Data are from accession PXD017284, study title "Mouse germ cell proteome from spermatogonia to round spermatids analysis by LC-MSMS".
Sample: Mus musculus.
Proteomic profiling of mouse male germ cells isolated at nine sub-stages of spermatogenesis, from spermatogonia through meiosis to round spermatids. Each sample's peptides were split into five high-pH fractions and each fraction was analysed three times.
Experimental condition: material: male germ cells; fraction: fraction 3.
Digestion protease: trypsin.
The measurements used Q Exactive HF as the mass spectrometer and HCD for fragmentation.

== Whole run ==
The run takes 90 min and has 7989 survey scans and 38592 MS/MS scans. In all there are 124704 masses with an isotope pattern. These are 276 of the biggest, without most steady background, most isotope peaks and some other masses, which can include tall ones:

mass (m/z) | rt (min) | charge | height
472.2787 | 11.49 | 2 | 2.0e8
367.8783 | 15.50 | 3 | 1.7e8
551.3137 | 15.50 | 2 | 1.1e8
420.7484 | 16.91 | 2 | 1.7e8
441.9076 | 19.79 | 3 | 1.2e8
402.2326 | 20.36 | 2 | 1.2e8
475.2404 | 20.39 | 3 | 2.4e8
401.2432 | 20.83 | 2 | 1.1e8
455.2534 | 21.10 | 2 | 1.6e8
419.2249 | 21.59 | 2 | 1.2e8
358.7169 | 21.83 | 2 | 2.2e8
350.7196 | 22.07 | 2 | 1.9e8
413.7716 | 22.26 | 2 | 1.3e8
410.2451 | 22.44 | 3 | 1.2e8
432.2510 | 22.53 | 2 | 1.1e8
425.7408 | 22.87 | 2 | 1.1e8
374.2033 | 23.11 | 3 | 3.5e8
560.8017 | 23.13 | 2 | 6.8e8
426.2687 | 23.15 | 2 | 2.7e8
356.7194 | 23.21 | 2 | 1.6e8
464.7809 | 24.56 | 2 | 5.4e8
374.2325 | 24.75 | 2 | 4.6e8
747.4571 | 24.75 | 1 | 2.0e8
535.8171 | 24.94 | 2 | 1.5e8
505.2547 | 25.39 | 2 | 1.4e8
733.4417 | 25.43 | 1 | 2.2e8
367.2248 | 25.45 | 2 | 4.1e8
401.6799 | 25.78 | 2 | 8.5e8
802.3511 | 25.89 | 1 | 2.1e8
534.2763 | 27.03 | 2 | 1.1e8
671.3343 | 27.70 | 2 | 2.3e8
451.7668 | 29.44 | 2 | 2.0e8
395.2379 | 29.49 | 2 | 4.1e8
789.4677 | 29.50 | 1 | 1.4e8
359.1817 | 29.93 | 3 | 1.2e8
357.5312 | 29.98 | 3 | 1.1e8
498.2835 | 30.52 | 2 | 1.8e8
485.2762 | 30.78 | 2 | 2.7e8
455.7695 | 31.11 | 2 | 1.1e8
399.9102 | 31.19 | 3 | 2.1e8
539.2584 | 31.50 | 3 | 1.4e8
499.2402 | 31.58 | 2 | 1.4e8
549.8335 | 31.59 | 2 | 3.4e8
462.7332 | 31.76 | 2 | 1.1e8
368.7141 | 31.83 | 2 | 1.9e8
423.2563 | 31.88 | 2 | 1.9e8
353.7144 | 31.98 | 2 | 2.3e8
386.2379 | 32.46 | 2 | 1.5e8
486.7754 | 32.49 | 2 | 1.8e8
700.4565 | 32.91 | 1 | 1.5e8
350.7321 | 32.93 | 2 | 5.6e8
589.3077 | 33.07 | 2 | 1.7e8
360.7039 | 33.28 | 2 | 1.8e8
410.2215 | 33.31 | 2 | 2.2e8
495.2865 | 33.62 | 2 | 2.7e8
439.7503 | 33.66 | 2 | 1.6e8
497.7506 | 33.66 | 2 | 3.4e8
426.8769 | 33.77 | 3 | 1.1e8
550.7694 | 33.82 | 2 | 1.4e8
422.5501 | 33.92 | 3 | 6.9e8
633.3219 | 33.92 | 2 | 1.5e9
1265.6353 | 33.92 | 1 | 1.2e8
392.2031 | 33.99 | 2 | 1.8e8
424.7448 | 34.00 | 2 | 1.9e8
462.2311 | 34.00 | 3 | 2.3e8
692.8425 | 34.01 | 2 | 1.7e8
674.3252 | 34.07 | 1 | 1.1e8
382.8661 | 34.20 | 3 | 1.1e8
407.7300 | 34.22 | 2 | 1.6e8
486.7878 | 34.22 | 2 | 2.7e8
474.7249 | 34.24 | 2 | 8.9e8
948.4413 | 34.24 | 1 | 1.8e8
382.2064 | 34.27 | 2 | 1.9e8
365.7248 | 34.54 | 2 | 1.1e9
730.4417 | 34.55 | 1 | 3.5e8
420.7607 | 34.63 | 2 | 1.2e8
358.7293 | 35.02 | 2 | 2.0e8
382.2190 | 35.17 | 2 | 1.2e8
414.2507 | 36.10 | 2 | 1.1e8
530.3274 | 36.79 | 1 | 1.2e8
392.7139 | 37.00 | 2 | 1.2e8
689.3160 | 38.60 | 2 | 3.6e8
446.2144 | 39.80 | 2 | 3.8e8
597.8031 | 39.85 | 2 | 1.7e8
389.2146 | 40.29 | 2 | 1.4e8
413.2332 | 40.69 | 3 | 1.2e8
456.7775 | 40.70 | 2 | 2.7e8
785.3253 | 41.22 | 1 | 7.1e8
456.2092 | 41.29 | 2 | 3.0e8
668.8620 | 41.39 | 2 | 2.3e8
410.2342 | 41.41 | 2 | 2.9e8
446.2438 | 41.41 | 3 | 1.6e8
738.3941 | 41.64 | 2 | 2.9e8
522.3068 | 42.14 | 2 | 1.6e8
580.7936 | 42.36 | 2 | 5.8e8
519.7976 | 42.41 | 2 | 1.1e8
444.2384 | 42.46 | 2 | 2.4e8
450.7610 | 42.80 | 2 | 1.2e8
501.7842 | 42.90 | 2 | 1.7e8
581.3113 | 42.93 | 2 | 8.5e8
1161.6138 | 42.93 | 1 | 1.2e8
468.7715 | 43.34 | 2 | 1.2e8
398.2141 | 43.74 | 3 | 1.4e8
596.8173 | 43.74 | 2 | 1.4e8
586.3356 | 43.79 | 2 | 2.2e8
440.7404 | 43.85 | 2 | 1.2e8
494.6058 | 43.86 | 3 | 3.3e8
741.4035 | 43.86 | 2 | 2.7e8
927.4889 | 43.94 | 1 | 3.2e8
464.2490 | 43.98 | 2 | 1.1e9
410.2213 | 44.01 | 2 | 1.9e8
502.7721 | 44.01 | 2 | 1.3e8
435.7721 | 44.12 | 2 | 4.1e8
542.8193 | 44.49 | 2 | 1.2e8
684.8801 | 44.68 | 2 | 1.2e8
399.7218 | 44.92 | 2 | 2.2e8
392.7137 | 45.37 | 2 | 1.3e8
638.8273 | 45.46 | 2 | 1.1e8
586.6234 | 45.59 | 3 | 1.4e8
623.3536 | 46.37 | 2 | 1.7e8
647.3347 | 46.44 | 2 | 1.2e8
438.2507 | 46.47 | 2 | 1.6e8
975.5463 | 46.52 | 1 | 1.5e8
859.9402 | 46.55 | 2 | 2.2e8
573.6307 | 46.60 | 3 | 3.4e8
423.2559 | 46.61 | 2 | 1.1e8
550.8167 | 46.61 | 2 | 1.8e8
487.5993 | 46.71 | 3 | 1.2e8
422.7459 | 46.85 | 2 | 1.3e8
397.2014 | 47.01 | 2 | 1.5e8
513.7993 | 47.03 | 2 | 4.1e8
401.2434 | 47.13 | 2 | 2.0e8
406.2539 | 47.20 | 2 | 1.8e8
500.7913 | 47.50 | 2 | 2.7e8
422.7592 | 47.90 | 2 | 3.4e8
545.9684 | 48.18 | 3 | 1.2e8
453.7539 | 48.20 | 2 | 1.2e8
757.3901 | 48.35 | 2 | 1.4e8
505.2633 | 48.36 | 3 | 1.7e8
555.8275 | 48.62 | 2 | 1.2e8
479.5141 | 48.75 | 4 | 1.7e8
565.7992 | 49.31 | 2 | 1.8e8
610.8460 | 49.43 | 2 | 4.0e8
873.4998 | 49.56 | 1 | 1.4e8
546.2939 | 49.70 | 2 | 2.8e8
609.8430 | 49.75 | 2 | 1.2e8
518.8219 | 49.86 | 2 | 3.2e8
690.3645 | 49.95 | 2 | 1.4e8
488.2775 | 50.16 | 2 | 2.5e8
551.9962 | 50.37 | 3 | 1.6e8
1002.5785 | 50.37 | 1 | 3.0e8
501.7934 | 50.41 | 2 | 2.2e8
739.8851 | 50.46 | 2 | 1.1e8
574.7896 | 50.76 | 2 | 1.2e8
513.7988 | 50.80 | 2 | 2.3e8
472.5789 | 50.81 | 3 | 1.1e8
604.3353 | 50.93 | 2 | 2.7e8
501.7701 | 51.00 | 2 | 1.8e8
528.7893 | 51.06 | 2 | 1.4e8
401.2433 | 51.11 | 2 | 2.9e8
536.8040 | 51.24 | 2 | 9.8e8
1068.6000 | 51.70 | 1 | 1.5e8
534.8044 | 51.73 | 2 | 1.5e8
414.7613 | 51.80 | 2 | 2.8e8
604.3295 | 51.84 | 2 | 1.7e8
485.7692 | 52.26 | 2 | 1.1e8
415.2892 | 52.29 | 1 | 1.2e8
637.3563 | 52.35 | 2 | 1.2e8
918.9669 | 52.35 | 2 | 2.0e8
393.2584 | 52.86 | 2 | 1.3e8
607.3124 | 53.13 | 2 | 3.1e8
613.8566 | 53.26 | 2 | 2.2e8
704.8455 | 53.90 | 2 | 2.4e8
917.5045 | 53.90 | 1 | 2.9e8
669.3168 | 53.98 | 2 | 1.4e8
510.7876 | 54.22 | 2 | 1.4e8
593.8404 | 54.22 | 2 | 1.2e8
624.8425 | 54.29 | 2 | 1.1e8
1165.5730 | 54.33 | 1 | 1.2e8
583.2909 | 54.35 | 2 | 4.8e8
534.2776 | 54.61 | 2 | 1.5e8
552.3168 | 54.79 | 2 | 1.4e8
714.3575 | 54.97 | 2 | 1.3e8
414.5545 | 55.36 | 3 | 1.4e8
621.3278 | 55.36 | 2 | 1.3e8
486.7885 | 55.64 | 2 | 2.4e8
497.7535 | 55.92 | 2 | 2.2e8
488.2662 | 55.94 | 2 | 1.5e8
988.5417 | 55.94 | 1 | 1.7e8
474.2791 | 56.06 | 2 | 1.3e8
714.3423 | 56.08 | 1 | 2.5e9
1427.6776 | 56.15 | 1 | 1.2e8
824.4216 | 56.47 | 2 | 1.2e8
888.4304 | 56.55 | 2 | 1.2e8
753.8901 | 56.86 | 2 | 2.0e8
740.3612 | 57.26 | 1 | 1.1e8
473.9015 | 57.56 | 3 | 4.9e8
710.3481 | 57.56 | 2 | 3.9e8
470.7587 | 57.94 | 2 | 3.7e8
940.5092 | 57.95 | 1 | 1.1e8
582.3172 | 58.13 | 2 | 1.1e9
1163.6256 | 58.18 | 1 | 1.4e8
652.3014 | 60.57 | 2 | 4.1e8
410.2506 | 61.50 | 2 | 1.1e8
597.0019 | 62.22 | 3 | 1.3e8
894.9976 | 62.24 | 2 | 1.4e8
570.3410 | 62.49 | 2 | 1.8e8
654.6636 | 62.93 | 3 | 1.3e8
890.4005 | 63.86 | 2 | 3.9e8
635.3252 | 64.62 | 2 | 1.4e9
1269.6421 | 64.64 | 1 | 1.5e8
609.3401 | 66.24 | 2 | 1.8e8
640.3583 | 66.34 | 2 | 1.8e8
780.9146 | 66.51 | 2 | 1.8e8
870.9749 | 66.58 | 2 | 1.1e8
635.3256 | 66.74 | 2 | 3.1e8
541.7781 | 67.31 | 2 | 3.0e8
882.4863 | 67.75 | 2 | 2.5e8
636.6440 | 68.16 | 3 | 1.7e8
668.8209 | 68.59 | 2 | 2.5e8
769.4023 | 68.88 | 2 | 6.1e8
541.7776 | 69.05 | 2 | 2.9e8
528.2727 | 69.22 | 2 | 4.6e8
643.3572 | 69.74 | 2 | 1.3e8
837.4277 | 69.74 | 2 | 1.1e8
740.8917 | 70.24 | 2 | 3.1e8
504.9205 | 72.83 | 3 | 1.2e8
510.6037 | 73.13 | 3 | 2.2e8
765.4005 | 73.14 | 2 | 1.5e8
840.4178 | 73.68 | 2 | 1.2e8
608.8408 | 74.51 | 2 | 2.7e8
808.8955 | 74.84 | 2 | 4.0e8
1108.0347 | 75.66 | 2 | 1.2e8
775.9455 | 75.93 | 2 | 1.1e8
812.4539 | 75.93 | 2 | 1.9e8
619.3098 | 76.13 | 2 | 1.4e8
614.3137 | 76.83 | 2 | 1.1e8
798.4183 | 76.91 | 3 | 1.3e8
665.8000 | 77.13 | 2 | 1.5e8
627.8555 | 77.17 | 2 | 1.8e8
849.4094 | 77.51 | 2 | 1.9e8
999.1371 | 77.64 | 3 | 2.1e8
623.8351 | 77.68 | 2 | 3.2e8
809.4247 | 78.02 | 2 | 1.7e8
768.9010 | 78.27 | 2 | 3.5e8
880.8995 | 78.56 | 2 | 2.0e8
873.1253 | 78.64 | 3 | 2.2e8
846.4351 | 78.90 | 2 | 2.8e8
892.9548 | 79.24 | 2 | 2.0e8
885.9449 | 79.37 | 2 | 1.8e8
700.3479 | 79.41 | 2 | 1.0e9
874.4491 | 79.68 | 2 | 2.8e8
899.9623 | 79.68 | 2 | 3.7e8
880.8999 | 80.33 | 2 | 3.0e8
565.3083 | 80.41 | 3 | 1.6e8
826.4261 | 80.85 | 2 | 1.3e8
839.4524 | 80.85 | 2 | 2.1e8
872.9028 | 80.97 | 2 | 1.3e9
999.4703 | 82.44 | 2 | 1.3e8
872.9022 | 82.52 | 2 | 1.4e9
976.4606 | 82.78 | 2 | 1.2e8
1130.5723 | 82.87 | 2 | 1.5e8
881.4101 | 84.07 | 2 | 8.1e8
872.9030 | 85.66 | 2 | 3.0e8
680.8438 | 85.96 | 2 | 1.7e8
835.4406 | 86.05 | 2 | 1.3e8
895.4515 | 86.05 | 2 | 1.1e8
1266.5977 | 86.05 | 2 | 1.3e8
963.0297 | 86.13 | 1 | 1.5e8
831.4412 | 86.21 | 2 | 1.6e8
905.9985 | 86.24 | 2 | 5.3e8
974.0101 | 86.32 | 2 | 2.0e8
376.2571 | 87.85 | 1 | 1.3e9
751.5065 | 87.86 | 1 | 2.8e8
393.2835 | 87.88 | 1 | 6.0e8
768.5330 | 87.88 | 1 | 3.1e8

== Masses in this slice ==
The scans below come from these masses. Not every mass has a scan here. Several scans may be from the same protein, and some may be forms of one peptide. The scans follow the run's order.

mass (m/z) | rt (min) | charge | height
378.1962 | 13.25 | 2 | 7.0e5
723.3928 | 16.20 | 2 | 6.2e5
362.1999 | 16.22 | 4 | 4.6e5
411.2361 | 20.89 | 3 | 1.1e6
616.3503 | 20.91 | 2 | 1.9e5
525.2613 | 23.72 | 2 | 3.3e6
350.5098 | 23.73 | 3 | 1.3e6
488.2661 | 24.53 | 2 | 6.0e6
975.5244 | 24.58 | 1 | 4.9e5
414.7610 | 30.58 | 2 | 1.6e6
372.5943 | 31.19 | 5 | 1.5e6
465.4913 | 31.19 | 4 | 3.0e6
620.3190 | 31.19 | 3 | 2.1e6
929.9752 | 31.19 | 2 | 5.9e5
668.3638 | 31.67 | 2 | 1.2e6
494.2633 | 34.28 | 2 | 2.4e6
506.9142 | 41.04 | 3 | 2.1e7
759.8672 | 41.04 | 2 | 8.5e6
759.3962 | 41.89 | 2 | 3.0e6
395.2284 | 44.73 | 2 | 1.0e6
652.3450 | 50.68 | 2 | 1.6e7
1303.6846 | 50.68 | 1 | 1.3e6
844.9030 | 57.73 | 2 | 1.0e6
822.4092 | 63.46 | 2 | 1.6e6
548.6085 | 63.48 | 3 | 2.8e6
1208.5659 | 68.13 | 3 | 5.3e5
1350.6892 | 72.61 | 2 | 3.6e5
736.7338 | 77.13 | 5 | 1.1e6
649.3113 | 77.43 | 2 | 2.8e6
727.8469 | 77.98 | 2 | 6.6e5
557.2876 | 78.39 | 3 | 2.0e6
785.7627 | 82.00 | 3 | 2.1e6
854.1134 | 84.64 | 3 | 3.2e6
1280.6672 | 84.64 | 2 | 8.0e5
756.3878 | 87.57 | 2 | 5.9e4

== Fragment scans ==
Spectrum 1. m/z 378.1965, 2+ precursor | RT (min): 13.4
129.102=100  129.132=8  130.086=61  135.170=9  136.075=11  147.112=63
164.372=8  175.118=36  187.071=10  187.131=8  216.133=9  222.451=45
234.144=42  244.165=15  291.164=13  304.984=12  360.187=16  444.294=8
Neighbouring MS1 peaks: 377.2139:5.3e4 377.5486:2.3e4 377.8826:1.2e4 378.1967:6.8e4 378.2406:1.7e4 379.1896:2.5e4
Identified fragments: no assignments
Possible sequences: unidentified

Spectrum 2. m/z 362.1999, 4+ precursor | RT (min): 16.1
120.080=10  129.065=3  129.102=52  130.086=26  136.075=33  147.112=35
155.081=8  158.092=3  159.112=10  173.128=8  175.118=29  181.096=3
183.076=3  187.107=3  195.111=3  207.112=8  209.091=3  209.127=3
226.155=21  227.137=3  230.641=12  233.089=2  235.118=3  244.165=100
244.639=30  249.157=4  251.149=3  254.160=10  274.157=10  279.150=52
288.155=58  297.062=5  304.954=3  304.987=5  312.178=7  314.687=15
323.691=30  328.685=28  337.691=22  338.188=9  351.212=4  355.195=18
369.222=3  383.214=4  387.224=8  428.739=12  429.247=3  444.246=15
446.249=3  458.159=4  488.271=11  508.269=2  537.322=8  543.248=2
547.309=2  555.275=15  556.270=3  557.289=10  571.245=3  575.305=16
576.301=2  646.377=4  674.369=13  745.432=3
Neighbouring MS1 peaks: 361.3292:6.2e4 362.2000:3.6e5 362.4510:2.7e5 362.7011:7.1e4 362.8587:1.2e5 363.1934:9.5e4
Identified fragments: 129.10 -> y1-H2O, 130.09 -> y1-NH3, 147.11 -> y1, 187.11 -> y3^2, 195.11 -> internal-PP, 226.16 -> y2-H2O, 227.14 -> y2-NH3, 235.12 -> internal-PH, 244.17 -> y2, 244.64 -> b4^2, 254.16 -> b2, 279.15 -> b5-H2O^2, 288.16 -> b5^2, 328.69 -> b6-H2O^2, 337.69 -> b6^2, 351.21 -> b3, 355.20 -> y3-H2O, 387.22 -> b7^2, 428.74 -> b8-H2O^2, 444.25 -> y4, 488.27 -> b4, 547.31 -> a5, 555.28 -> y5-NH3, 557.29 -> b5-H2O, 575.31 -> b5, 646.38 -> a6, 674.37 -> b6
Possible sequences:
* RPPHSVVTQAEPK	0.99

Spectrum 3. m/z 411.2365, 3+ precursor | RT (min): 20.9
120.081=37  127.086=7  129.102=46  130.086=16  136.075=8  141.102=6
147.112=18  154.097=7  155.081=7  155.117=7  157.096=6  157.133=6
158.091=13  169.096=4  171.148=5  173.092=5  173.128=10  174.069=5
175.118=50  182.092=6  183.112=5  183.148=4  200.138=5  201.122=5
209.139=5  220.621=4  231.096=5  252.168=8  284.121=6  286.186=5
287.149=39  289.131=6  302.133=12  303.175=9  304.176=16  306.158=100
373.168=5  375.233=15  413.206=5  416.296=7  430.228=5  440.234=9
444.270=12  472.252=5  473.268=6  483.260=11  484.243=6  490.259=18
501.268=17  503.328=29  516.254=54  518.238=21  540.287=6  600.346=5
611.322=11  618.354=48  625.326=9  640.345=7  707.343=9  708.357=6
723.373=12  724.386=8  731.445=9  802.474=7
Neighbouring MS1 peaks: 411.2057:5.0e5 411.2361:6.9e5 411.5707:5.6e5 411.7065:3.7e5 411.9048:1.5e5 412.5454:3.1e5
Identified fragments: 129.10 -> y1-H2O, 130.09 -> y1-NH3, 147.11 -> y1, 183.11 -> b2-NH3, 200.14 -> b2, 252.17 -> y4^2, 284.12 -> internal-ATE-H2O, 286.19 -> y2-NH3, 302.13 -> internal-ATE, 373.17 -> internal-ATEA, 413.21 -> b4-NH3, 416.30 -> y3, 430.23 -> b4, 472.25 -> internal-DSLR, 473.27 -> a5, 484.24 -> b5-NH3, 501.27 -> b5, 503.33 -> y4, 600.35 -> y5-H2O, 618.35 -> y5, 731.45 -> y6, 802.47 -> y7
Possible sequences:
* KATEAIDSLRK	0.99

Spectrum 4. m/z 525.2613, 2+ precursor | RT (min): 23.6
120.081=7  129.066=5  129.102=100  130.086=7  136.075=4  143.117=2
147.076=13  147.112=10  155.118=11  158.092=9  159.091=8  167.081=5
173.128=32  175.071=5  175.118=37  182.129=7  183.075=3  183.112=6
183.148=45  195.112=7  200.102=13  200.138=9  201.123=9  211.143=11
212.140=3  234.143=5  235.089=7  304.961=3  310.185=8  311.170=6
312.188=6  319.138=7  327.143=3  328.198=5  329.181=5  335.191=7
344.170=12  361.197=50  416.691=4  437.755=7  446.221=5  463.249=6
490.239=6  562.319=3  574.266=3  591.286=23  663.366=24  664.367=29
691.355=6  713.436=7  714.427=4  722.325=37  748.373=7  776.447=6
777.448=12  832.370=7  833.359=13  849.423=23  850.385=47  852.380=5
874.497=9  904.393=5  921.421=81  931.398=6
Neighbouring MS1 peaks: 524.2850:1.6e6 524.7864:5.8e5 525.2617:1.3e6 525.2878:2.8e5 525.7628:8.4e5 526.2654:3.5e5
Identified fragments: 158.09 -> y1-NH3, 159.09 -> W immonium, 175.12 -> y1, 182.13 -> b2-H2O, 183.11 -> b2-NH3, 200.10 -> internal-AQ, 200.14 -> b2, 310.19 -> b3-H2O, 311.17 -> b3-NH3, 328.20 -> b3, 344.17 -> y2-NH3, 361.20 -> y2, 416.69 -> y6-H2O^2, 490.24 -> y3, 574.27 -> y4-NH3, 591.29 -> y4, 722.33 -> y5, 832.37 -> y6-H2O, 833.36 -> y6-NH3, 850.39 -> y6, 904.39 -> y7-NH3, 921.42 -> y7
Possible sequences:
* KAQMTEWR	0.99

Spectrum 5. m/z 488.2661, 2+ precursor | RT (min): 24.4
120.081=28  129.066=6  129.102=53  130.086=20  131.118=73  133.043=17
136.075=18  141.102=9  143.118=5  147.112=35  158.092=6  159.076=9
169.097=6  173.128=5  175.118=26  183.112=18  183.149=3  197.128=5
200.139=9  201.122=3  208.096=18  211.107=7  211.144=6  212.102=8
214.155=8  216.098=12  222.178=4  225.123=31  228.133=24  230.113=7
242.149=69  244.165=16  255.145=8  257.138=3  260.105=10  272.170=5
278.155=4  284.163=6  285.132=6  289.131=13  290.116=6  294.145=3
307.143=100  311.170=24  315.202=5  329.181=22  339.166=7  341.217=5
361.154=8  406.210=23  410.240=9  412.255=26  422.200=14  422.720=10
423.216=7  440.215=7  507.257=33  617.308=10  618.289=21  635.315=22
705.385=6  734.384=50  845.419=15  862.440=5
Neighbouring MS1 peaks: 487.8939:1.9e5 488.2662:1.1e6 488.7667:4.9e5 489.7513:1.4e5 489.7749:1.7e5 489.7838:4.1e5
Identified fragments: 129.10 -> y1-H2O, 130.09 -> y1-NH3, 133.04 -> C(cam) immonium, 147.11 -> y1, 173.13 -> internal-TV-CO, 183.11 -> internal-TV-H2O, 200.14 -> internal-QV-CO, 201.12 -> internal-TV, 212.10 -> internal-QT-H2O, 214.16 -> a2, 225.12 -> b2-NH3, 228.13 -> internal-QV, 230.11 -> internal-QT, 242.15 -> b2, 260.11 -> internal-VC(cam), 289.13 -> y2-H2O, 290.12 -> y2-NH3, 307.14 -> y2, 311.17 -> internal-VQT-H2O, 329.18 -> internal-VQT, 341.22 -> b3, 361.15 -> internal-TVC(cam), 406.21 -> y3, 422.72 -> y7-H2O^2, 423.22 -> y7-NH3^2, 507.26 -> y4, 617.31 -> y5-H2O, 618.29 -> y5-NH3, 635.32 -> y5, 734.38 -> y6, 845.42 -> y7-NH3, 862.44 -> y7
Possible sequences:
* LQVQTVC(cam)K	0.99

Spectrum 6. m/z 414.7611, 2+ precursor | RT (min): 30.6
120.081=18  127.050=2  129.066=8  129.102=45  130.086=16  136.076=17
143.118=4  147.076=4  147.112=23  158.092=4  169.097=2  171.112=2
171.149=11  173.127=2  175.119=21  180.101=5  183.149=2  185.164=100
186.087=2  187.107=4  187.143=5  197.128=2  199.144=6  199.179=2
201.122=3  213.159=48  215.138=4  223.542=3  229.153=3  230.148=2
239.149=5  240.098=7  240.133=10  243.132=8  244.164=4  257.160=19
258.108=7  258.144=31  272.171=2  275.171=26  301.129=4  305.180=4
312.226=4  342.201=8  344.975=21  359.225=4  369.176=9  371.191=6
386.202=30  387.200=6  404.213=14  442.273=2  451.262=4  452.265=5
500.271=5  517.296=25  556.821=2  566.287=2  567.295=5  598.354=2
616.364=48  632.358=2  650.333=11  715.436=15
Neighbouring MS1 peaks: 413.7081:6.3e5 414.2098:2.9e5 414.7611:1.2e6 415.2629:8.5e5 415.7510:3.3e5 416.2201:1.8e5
Identified fragments: 129.10 -> y1-H2O, 130.09 -> y1-NH3, 147.11 -> y1, 171.15 -> internal-VV-CO, 185.16 -> a2, 199.14 -> internal-VV, 213.16 -> b2, 215.14 -> internal-LE-CO, 240.10 -> internal-EQ-H2O, 243.13 -> internal-LE, 257.16 -> y2-H2O, 258.11 -> internal-EQ, 258.14 -> y2-NH3, 275.17 -> y2, 312.23 -> b3, 342.20 -> internal-VLE, 371.19 -> internal-LEQ, 386.20 -> y3-H2O, 404.21 -> y3, 500.27 -> y4-NH3, 517.30 -> y4, 598.35 -> y5-H2O, 616.36 -> y5, 715.44 -> y6
Possible sequences:
* IVVLEQK	0.99

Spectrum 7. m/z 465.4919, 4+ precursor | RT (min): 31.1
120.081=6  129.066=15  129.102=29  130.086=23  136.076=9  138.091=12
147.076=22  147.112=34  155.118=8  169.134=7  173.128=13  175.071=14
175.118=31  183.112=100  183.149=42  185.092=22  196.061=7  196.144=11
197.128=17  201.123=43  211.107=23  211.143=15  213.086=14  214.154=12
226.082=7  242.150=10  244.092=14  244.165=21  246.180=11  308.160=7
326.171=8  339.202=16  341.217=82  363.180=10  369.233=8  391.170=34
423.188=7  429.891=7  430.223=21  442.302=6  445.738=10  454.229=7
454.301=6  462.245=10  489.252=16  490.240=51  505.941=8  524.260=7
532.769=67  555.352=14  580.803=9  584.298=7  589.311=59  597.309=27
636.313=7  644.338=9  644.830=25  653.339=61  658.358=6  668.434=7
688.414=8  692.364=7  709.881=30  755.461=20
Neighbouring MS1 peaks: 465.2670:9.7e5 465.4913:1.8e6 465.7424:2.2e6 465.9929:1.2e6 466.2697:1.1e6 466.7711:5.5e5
Identified fragments: 175.12 -> y1, 201.12 -> a2, 211.11 -> b2-H2O, 326.17 -> internal-DPL, 339.20 -> internal-PLQ, 423.19 -> b4-H2O, 445.74 -> y7^2, 454.23 -> internal-DPLQ, 489.25 -> y8^2, 505.94 -> y13^3, 524.26 -> y9-NH3^2, 532.77 -> y9^2, 580.80 -> y10-NH3^2, 589.31 -> y10^2, 597.31 -> y5, 644.34 -> y11-H2O^2, 644.83 -> y11-NH3^2, 653.34 -> y11^2, 709.88 -> y12^2
Possible sequences:
* EVDPLQISSHRPHTSR	0.99

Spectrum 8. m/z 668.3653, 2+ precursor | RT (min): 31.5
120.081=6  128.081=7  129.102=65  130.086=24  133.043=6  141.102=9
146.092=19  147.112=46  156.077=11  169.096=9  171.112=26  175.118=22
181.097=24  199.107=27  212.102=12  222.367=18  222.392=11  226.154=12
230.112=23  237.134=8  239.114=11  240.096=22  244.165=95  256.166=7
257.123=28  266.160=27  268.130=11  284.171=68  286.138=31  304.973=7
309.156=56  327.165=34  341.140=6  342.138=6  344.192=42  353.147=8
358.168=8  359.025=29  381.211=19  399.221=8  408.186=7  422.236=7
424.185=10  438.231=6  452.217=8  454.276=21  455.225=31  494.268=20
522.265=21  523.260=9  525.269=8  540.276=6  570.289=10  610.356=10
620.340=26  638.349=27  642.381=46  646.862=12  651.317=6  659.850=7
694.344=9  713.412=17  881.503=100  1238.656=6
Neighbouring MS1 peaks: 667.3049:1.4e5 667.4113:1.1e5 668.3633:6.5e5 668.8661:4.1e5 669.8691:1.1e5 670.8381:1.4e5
Identified fragments: 129.10 -> y1-H2O, 130.09 -> y1-NH3, 141.10 -> internal-PA-CO, 147.11 -> y1, 169.10 -> internal-PA, 171.11 -> a2, 181.10 -> b2-H2O, 199.11 -> b2, 212.10 -> internal-TQ-H2O, 226.15 -> y2-H2O, 230.11 -> internal-TQ, 244.17 -> y2, 257.12 -> internal-QQ, 268.13 -> internal-PTS-H2O, 286.14 -> internal-PTS, 309.16 -> b3-H2O, 327.17 -> b3, 358.17 -> internal-TQQ, 399.22 -> internal-PTSL, 438.23 -> internal-PAAPT, 455.23 -> b4, 525.27 -> internal-PAAPTS, 642.38 -> y6, 659.85 -> prec-NH3^2, 694.34 -> b7, 713.41 -> y7, 881.50 -> y9, 1238.66 -> y12
Possible sequences:
* PTQQPAAPTSLPK	0.99

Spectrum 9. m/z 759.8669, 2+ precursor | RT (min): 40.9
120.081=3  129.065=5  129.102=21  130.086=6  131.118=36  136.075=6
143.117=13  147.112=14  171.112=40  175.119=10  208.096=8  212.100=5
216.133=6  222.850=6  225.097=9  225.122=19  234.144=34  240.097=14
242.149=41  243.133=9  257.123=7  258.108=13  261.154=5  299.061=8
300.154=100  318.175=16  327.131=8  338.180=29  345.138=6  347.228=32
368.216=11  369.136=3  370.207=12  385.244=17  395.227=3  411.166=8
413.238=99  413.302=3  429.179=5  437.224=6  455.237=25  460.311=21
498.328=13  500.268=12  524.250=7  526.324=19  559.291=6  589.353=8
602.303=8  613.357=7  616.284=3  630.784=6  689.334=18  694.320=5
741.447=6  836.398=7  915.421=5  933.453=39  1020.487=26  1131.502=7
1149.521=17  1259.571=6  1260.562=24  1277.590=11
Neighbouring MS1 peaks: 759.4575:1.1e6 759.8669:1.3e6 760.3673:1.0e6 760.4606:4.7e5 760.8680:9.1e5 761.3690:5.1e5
Identified fragments: 120.08 -> F immonium, 129.10 -> y1-H2O, 130.09 -> y1-NH3, 147.11 -> y1, 225.12 -> b2-NH3, 242.15 -> b2, 261.15 -> y2, 318.18 -> y3, 327.13 -> internal-QES-H2O, 345.14 -> internal-QES, 370.21 -> b3, 437.22 -> y4-H2O, 455.24 -> y4, 602.30 -> y5, 616.28 -> internal-PFSFH, 630.78 -> y11-NH3^2, 689.33 -> y6, 694.32 -> y12-H2O^2, 836.40 -> y7, 933.45 -> y8, 1020.49 -> y9, 1149.52 -> y10, 1259.57 -> y11-H2O, 1260.56 -> y11-NH3, 1277.59 -> y11
Possible sequences:
* LQQESPFSFHGNK	0.99

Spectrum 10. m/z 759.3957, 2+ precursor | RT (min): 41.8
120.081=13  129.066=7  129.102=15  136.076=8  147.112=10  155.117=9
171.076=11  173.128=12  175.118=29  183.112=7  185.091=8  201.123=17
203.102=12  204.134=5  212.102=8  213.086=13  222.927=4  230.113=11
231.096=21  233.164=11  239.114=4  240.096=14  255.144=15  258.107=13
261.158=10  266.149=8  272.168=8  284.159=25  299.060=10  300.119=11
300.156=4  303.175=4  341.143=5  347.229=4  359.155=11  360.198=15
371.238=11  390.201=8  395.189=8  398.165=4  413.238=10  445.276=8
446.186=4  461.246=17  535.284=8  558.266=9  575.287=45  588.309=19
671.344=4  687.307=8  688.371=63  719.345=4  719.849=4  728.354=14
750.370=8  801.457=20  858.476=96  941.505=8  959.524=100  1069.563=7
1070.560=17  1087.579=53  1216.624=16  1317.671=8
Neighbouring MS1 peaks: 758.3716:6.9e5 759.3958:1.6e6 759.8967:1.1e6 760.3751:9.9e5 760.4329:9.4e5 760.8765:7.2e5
Identified fragments: 129.07 -> internal-GA, 173.13 -> a2, 175.12 -> y1, 183.11 -> b2-H2O, 201.12 -> b2, 203.10 -> internal-TE-CO, 212.10 -> internal-QT-H2O, 213.09 -> internal-TE-H2O, 230.11 -> internal-QT, 231.10 -> internal-TE, 240.10 -> internal-EQ-H2O, 258.11 -> internal-EQ, 284.16 -> b3-H2O, 303.18 -> y3, 341.14 -> internal-TEQ-H2O, 359.16 -> internal-TEQ, 360.20 -> y4, 446.19 -> internal-STEQ, 461.25 -> y5, 535.28 -> y11-H2O^2, 558.27 -> y6-NH3, 575.29 -> y6, 671.34 -> y7-NH3, 688.37 -> y7, 801.46 -> y8, 858.48 -> y9, 941.51 -> y10-H2O, 959.52 -> y10, 1069.56 -> y11-H2O, 1070.56 -> y11-NH3, 1087.58 -> y11, 1216.62 -> y12, 1317.67 -> y13
Possible sequences:
* LSTEQTGLLNTGGAR	0.99

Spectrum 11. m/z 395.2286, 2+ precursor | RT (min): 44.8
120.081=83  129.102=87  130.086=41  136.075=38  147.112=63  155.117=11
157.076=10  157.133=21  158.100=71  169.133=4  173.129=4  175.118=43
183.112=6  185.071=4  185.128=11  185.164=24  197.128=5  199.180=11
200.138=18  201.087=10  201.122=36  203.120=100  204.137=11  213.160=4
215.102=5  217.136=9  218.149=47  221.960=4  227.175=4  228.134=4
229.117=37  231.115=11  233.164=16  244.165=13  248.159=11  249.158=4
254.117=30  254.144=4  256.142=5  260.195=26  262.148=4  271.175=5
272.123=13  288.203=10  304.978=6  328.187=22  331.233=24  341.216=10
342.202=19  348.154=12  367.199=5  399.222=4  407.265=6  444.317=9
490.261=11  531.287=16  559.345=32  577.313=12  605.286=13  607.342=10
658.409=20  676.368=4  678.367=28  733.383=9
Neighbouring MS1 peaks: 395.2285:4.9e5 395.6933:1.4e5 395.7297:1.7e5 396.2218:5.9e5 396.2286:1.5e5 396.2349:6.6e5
Identified fragments: 129.10 -> y1-H2O, 130.09 -> y1-NH3, 147.11 -> y1, 200.14 -> y2-H2O, 201.12 -> y2-NH3, 203.12 -> a2, 218.15 -> y2, 231.12 -> b2, 331.23 -> y3, 342.20 -> internal-DIL, 444.32 -> y4, 559.35 -> y5
Possible sequences:
* VMDILAK	0.98

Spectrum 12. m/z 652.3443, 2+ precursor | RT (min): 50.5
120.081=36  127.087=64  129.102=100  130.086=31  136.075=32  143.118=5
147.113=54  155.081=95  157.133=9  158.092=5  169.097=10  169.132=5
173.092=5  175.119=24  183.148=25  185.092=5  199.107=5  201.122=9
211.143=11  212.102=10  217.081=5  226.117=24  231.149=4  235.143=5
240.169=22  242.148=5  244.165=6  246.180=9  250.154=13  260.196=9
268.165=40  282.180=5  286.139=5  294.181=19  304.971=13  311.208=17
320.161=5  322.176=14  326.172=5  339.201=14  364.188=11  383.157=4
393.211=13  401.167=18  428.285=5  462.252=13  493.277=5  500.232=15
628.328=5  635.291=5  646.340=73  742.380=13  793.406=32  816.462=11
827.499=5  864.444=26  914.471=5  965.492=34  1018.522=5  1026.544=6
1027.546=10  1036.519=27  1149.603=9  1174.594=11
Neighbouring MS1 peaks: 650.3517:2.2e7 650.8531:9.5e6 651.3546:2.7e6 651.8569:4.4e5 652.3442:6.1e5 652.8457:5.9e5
Identified fragments: 120.08 -> F immonium, 127.09 -> a2, 129.10 -> y1-H2O, 130.09 -> y1-NH3, 147.11 -> y1, 155.08 -> b2, 173.09 -> internal-AT, 183.15 -> internal-PL-CO, 185.09 -> internal-PS, 211.14 -> internal-PL, 217.08 -> internal-SE, 240.17 -> a3, 246.18 -> y2, 250.15 -> b3-H2O, 268.17 -> b3, 282.18 -> internal-PLA, 311.21 -> a4, 320.16 -> internal-TAF, 339.20 -> b4, 401.17 -> internal-PSSE, 462.25 -> y4, 493.28 -> b6-H2O, 500.23 -> internal-PSSEV, 628.33 -> y6-H2O, 646.34 -> y6, 793.41 -> y7, 864.44 -> y8, 965.49 -> y9, 1018.52 -> y10-H2O, 1036.52 -> y10, 1149.60 -> y11
Possible sequences:
* GPLATAFPSSEVK	0.99

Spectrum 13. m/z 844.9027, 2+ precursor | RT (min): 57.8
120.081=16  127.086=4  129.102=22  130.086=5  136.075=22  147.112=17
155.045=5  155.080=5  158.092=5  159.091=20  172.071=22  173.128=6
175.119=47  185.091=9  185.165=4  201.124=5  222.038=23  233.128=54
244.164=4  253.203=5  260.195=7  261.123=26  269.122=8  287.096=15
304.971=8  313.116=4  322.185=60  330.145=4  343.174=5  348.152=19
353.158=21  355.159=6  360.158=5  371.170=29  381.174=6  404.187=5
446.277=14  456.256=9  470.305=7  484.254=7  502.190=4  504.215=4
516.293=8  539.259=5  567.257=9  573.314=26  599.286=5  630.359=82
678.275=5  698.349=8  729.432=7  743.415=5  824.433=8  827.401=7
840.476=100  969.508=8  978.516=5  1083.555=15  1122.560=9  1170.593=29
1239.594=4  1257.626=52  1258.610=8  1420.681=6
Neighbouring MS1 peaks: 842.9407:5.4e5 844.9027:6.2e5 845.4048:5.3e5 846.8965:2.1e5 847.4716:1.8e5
Identified fragments: 136.08 -> Y immonium, 155.05 -> b2-NH3, 158.09 -> y1-NH3, 172.07 -> b2, 175.12 -> y1, 269.12 -> b3, 330.15 -> internal-PYS-H2O, 348.15 -> internal-PYS, 502.19 -> b5-NH3, 516.29 -> y4, 573.31 -> y5, 743.42 -> y7, 840.48 -> y8, 969.51 -> y9, 1083.56 -> y10, 1170.59 -> y11, 1239.59 -> y12-H2O, 1257.63 -> y12, 1420.68 -> y13
Possible sequences:
* GNPYSSNEPGIGPLMR	0.99

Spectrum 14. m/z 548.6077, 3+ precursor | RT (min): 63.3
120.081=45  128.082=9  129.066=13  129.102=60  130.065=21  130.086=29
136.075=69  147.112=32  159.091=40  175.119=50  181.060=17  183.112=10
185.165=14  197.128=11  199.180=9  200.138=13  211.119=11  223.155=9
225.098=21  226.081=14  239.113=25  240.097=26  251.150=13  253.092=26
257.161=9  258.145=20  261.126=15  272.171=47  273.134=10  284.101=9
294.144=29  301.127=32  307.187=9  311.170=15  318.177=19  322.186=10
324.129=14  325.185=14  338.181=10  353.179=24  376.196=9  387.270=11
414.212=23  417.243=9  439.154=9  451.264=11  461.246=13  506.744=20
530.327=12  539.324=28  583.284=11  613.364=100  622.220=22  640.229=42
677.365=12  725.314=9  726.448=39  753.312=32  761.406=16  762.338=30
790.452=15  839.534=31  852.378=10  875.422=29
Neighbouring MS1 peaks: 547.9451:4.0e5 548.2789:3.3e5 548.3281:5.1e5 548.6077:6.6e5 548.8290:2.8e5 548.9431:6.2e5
Identified fragments: 129.10 -> y1-H2O, 130.09 -> y1-NH3, 136.08 -> Y immonium, 147.11 -> y1, 159.09 -> W immonium, 225.10 -> b2-H2O, 226.08 -> b2-NH3, 257.16 -> y2-H2O, 258.15 -> y2-NH3, 338.18 -> b3-H2O, 376.20 -> b6-H2O^2, 414.21 -> internal-LYH, 451.26 -> b4-H2O, 461.25 -> y3, 506.74 -> y8^2, 583.28 -> b10-H2O^2, 762.34 -> y6, 875.42 -> y7
Possible sequences:
* QNILYHLGEDWQK	0.90

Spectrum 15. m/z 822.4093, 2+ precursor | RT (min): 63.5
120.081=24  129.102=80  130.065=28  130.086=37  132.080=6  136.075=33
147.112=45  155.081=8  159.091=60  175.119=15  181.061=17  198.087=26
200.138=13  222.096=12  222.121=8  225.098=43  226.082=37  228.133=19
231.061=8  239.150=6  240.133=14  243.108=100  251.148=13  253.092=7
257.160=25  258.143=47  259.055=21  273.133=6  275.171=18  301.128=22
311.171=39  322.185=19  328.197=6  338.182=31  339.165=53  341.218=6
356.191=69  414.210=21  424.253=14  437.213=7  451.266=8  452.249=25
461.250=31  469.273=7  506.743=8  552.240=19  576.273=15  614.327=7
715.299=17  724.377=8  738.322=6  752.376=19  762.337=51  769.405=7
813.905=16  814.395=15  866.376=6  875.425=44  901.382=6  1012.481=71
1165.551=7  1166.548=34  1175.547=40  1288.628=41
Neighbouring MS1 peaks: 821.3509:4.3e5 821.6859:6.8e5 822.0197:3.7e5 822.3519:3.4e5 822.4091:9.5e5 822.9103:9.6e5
The same neutral mass as scan 14, at another charge and at about the same time. Shared peaks include scan 14's y1, y3, y6, y7 and y8^2.
Identified fragments: 129.10 -> y1-H2O, 130.09 -> y1-NH3, 136.08 -> Y immonium, 147.11 -> y1, 159.09 -> W immonium, 200.14 -> internal-NI-CO, 225.10 -> b2-H2O, 226.08 -> b2-NH3, 228.13 -> internal-NI, 243.11 -> b2, 251.15 -> internal-HL, 257.16 -> y2-H2O, 258.14 -> y2-NH3, 273.13 -> internal-YH-CO, 275.17 -> y2, 301.13 -> internal-YH, 328.20 -> a3, 338.18 -> b3-H2O, 339.17 -> b3-NH3, 341.22 -> internal-NIL, 356.19 -> b3, 414.21 -> internal-LYH, 437.21 -> internal-HLGE, 451.27 -> b4-H2O, 452.25 -> b4-NH3, 461.25 -> y3, 469.27 -> b4, 506.74 -> y8^2, 576.27 -> y4, 614.33 -> b5-H2O, 752.38 -> b6-NH3, 762.34 -> y6, 769.41 -> b6, 813.91 -> prec-NH3^2, 875.43 -> y7, 1012.48 -> y8, 1165.55 -> b10-H2O, 1166.55 -> b10-NH3, 1175.55 -> y9, 1288.63 -> y10
Possible sequences:
* QNILYHLGEDWQK	0.99

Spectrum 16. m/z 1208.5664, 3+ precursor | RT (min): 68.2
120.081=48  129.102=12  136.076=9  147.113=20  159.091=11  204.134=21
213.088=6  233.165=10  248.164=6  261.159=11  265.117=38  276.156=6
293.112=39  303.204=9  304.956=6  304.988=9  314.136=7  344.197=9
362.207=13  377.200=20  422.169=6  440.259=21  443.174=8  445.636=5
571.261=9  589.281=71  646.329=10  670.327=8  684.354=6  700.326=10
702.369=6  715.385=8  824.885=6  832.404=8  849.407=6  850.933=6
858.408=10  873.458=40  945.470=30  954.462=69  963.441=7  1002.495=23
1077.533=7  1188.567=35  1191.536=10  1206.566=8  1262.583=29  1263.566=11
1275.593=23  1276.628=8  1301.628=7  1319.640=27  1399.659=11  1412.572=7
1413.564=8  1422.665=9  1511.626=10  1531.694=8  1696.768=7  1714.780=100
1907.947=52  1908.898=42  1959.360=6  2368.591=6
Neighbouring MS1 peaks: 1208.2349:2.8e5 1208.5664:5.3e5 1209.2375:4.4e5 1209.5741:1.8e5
Identified fragments: no assignments
Possible sequences: none found

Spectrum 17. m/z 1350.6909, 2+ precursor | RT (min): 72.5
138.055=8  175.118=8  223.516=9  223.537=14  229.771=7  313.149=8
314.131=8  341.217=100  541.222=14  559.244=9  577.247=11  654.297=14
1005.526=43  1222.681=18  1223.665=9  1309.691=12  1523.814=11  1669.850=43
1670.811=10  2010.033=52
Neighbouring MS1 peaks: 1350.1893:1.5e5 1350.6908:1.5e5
Identified fragments: 341.22 -> y3, 559.24 -> b6-H2O, 577.25 -> b6, 1005.53 -> y18^2, 1222.68 -> y11, 1309.69 -> y12, 1523.81 -> y14, 1669.85 -> b16-H2O, 2010.03 -> y18
Possible sequences:
* ASSTTELPPEYLTSPLSQQSQLPPK with an M+1 precursor	0.90

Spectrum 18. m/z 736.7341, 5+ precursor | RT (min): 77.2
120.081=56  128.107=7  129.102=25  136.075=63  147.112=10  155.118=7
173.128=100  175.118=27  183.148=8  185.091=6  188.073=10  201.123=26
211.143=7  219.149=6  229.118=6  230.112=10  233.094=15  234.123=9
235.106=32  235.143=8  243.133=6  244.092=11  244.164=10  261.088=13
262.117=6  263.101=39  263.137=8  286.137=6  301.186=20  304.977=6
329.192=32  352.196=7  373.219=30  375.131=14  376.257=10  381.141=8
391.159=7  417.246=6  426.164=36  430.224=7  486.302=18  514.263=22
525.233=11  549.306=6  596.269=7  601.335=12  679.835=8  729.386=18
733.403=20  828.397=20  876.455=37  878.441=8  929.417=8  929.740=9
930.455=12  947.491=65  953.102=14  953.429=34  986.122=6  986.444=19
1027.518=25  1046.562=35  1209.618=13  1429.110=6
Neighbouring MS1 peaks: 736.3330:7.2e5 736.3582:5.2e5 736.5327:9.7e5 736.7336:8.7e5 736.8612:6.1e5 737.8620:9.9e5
Identified fragments: no assignments
Possible sequences: no peptide assigned
Part of the spectrum fits: DFYVAFQDLPTR, 2+, precursor 736.36. Ions: 175.12 -> y1, 263.10 -> b2, 373.22 -> y3, 426.16 -> b3, 486.30 -> y4, 525.23 -> b4, 596.27 -> b5, 601.34 -> y5, 729.39 -> y6, 876.46 -> y7, 947.49 -> y8, 1046.56 -> y9, 1209.62 -> y10

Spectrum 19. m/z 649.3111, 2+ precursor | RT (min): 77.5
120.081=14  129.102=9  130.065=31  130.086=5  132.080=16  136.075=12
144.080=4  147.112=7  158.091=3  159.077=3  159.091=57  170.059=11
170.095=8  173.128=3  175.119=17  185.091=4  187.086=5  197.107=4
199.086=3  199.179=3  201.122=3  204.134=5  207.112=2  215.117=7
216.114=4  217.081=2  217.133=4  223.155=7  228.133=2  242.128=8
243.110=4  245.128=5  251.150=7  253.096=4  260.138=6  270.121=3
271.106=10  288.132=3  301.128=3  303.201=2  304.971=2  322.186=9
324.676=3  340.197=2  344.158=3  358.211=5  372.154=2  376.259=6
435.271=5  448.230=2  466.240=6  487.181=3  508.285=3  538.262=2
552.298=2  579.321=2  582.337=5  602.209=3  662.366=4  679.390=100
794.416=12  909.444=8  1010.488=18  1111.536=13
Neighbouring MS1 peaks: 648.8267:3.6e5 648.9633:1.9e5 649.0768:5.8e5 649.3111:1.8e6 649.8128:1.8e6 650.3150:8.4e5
Identified fragments: 120.08 -> F immonium, 158.09 -> y1-NH3, 159.09 -> W immonium, 175.12 -> y1, 217.08 -> internal-TD, 217.13 -> internal-PF-CO, 245.13 -> internal-PF, 260.14 -> a2, 270.12 -> b2-H2O, 288.13 -> b2, 322.19 -> y2, 340.20 -> y5^2, 358.21 -> internal-PFL, 435.27 -> y3, 582.34 -> y4, 662.37 -> y5-NH3, 679.39 -> y5, 794.42 -> y6, 909.44 -> y7, 1010.49 -> y8, 1111.54 -> y9
Possible sequences:
* WTTDDPFLFR	0.99

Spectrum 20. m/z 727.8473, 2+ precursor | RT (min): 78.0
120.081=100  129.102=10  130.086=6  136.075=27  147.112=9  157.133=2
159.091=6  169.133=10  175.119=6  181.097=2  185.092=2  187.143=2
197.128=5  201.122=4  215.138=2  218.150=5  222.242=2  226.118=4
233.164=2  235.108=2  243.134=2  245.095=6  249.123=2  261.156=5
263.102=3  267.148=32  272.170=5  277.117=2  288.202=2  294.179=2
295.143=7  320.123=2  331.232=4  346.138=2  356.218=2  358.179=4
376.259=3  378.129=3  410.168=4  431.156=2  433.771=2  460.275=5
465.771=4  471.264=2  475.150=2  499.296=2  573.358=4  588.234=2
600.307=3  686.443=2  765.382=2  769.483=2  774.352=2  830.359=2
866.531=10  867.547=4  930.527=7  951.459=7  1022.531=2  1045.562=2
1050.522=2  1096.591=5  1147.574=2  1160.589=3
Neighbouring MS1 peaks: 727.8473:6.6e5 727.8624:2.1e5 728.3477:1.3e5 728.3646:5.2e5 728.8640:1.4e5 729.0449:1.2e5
Identified fragments: 120.08 -> F immonium, 129.10 -> y1-H2O, 130.09 -> y1-NH3, 136.08 -> Y immonium, 147.11 -> y1, 159.09 -> W immonium, 169.13 -> internal-PV-CO, 197.13 -> internal-PV, 235.11 -> internal-DF-CO, 261.16 -> y2, 263.10 -> internal-DF, 431.16 -> internal-WED, 765.38 -> y6, 951.46 -> y7, 1050.52 -> y8, 1147.57 -> y9
Possible sequences:
* GSYPVWEDFINK	0.99

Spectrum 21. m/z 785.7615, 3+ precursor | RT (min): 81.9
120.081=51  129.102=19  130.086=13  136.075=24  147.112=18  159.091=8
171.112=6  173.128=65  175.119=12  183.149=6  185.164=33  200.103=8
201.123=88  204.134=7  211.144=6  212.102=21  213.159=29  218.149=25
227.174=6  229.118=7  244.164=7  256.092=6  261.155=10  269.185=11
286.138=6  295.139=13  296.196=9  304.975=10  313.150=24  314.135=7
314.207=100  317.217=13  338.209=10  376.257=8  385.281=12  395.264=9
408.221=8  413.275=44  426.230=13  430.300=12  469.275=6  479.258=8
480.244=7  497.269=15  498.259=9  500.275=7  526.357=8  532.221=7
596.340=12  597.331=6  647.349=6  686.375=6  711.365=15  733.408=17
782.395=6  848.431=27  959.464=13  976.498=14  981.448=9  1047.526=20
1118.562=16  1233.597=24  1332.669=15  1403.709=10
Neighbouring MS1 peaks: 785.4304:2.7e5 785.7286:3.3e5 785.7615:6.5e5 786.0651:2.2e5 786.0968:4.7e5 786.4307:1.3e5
Identified fragments: no assignments
Possible sequences: none found

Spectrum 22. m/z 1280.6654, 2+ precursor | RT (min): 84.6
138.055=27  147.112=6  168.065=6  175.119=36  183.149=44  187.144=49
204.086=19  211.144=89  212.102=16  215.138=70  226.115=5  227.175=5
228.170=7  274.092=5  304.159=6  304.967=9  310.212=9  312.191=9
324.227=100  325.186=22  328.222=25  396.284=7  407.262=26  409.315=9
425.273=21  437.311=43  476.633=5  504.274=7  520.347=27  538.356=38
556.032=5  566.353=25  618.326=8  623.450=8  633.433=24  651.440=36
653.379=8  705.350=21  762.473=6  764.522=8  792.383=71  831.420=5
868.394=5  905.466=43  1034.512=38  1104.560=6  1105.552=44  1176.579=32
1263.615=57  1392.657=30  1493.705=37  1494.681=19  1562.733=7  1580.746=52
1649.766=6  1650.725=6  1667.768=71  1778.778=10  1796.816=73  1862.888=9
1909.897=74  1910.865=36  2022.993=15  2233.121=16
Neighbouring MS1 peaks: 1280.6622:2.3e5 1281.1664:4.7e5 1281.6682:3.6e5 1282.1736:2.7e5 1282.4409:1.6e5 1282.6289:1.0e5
Identified fragments: 175.12 -> y1, 183.15 -> internal-LP-CO, 187.14 -> a2, 211.14 -> internal-LP, 215.14 -> b2, 227.18 -> internal-LL, 304.16 -> y2, 310.21 -> b3-H2O, 324.23 -> internal-LLP, 328.22 -> b3, 407.26 -> b4-H2O, 425.27 -> b4, 437.31 -> internal-LLPL, 504.27 -> y4, 520.35 -> b5-H2O, 538.36 -> b5, 566.35 -> internal-PLLLE, 618.33 -> y5, 623.45 -> a6, 633.43 -> b6-H2O, 651.44 -> b6, 705.35 -> y6, 764.52 -> b7, 792.38 -> y7, 905.47 -> y8, 1034.51 -> y9, 1105.55 -> y10, 1176.58 -> y11, 1263.62 -> y12, 1392.66 -> y13, 1493.71 -> y14, 1562.73 -> y15-H2O, 1580.75 -> y15, 1649.77 -> y16-H2O, 1650.73 -> y16-NH3, 1667.77 -> y16, 1778.78 -> y17-H2O, 1796.82 -> y17, 1909.90 -> y18, 2022.99 -> y19, 2233.12 -> y21
Possible sequences:
* TLLPLLLESSTESAAEISSNSLER	0.99

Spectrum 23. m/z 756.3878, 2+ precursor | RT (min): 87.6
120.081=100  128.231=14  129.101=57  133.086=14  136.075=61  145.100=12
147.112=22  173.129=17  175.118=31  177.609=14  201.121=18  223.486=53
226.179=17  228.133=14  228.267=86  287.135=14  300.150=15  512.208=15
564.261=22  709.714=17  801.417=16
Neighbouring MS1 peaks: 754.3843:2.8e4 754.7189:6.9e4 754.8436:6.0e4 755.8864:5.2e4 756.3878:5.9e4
Identified fragments: no assignments
Possible sequences: unidentified

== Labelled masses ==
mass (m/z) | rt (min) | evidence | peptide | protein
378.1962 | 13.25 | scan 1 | not assigned | -
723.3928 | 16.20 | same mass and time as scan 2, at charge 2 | RPPHSVVTQAEPK | Ckap2
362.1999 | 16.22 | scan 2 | RPPHSVVTQAEPK | Ckap2
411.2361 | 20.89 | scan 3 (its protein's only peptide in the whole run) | KATEAIDSLRK | Fbxo28 (rests on one peptide)
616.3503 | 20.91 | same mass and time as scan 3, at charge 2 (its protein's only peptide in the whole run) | KATEAIDSLRK | Fbxo28 (rests on one peptide)
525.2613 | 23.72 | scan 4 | KAQMTEWR | Ckap2
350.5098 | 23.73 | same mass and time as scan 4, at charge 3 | KAQMTEWR | Ckap2
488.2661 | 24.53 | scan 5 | LQVQTVC(cam)K | Zw10
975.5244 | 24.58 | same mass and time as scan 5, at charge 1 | LQVQTVC(cam)K | Zw10
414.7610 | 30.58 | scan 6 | IVVLEQK | Golga1
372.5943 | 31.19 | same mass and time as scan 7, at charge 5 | EVDPLQISSHRPHTSR | Psmf1
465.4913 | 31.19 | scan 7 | EVDPLQISSHRPHTSR | Psmf1
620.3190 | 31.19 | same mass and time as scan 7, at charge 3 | EVDPLQISSHRPHTSR | Psmf1
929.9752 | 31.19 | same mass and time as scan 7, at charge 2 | EVDPLQISSHRPHTSR | Psmf1
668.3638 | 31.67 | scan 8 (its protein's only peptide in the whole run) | PTQQPAAPTSLPK | Eif2b4 (rests on one peptide)
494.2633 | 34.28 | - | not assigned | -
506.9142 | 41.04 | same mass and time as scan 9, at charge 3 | LQQESPFSFHGNK | Nup50
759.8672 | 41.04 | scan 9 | LQQESPFSFHGNK | Nup50
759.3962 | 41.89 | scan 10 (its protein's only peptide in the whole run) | LSTEQTGLLNTGGAR | Predicted gene, 61617 (A0ABA7IXC7) (rests on one peptide)
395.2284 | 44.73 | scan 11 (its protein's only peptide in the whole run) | VMDILAK | Mageb6b2 (rests on one peptide)
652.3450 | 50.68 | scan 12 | GPLATAFPSSEVK | Zw10
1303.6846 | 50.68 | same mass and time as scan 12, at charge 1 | GPLATAFPSSEVK | Zw10
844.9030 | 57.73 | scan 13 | GNPYSSNEPGIGPLMR | Ubr4
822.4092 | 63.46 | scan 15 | QNILYHLGEDWQK | Zw10
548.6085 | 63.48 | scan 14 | QNILYHLGEDWQK | Zw10
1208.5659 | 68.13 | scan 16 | not assigned | -
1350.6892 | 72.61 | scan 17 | ASSTTELPPEYLTSPLSQQSQLPPK with an M+1 precursor | Hgs
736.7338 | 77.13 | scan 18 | not assigned | -
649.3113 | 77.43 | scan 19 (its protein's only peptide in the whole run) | WTTDDPFLFR | Ctag2l1 (rests on one peptide)
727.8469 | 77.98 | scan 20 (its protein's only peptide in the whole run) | GSYPVWEDFINK | Mtss1 (rests on one peptide)
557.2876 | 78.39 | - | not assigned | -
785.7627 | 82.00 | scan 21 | not assigned | -
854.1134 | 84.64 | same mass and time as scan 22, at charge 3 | TLLPLLLESSTESAAEISSNSLER | Ubr4
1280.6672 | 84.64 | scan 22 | TLLPLLLESSTESAAEISSNSLER | Ubr4
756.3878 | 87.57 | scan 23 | not assigned | -

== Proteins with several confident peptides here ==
- Scans 2 and 4: 2 peptides of Cytoskeleton-associated protein 2 (Ckap2, Q3V1H1). These scans cover residues 357-364 and 373-385 of its 664 residues.
- Scans 5, 12, 14 and 15: 3 peptides of Centromere/kinetochore protein zw10 homolog (Zw10, O54692). These scans cover residues 171-183, 445-452 and 746-758 of its 779 residues.
- Scans 13 and 22: 2 peptides of E3 ubiquitin-protein ligase UBR4 (Ubr4, A2AN08). These scans cover residues 1312-1335 and 4366-4381 of its 5180 residues.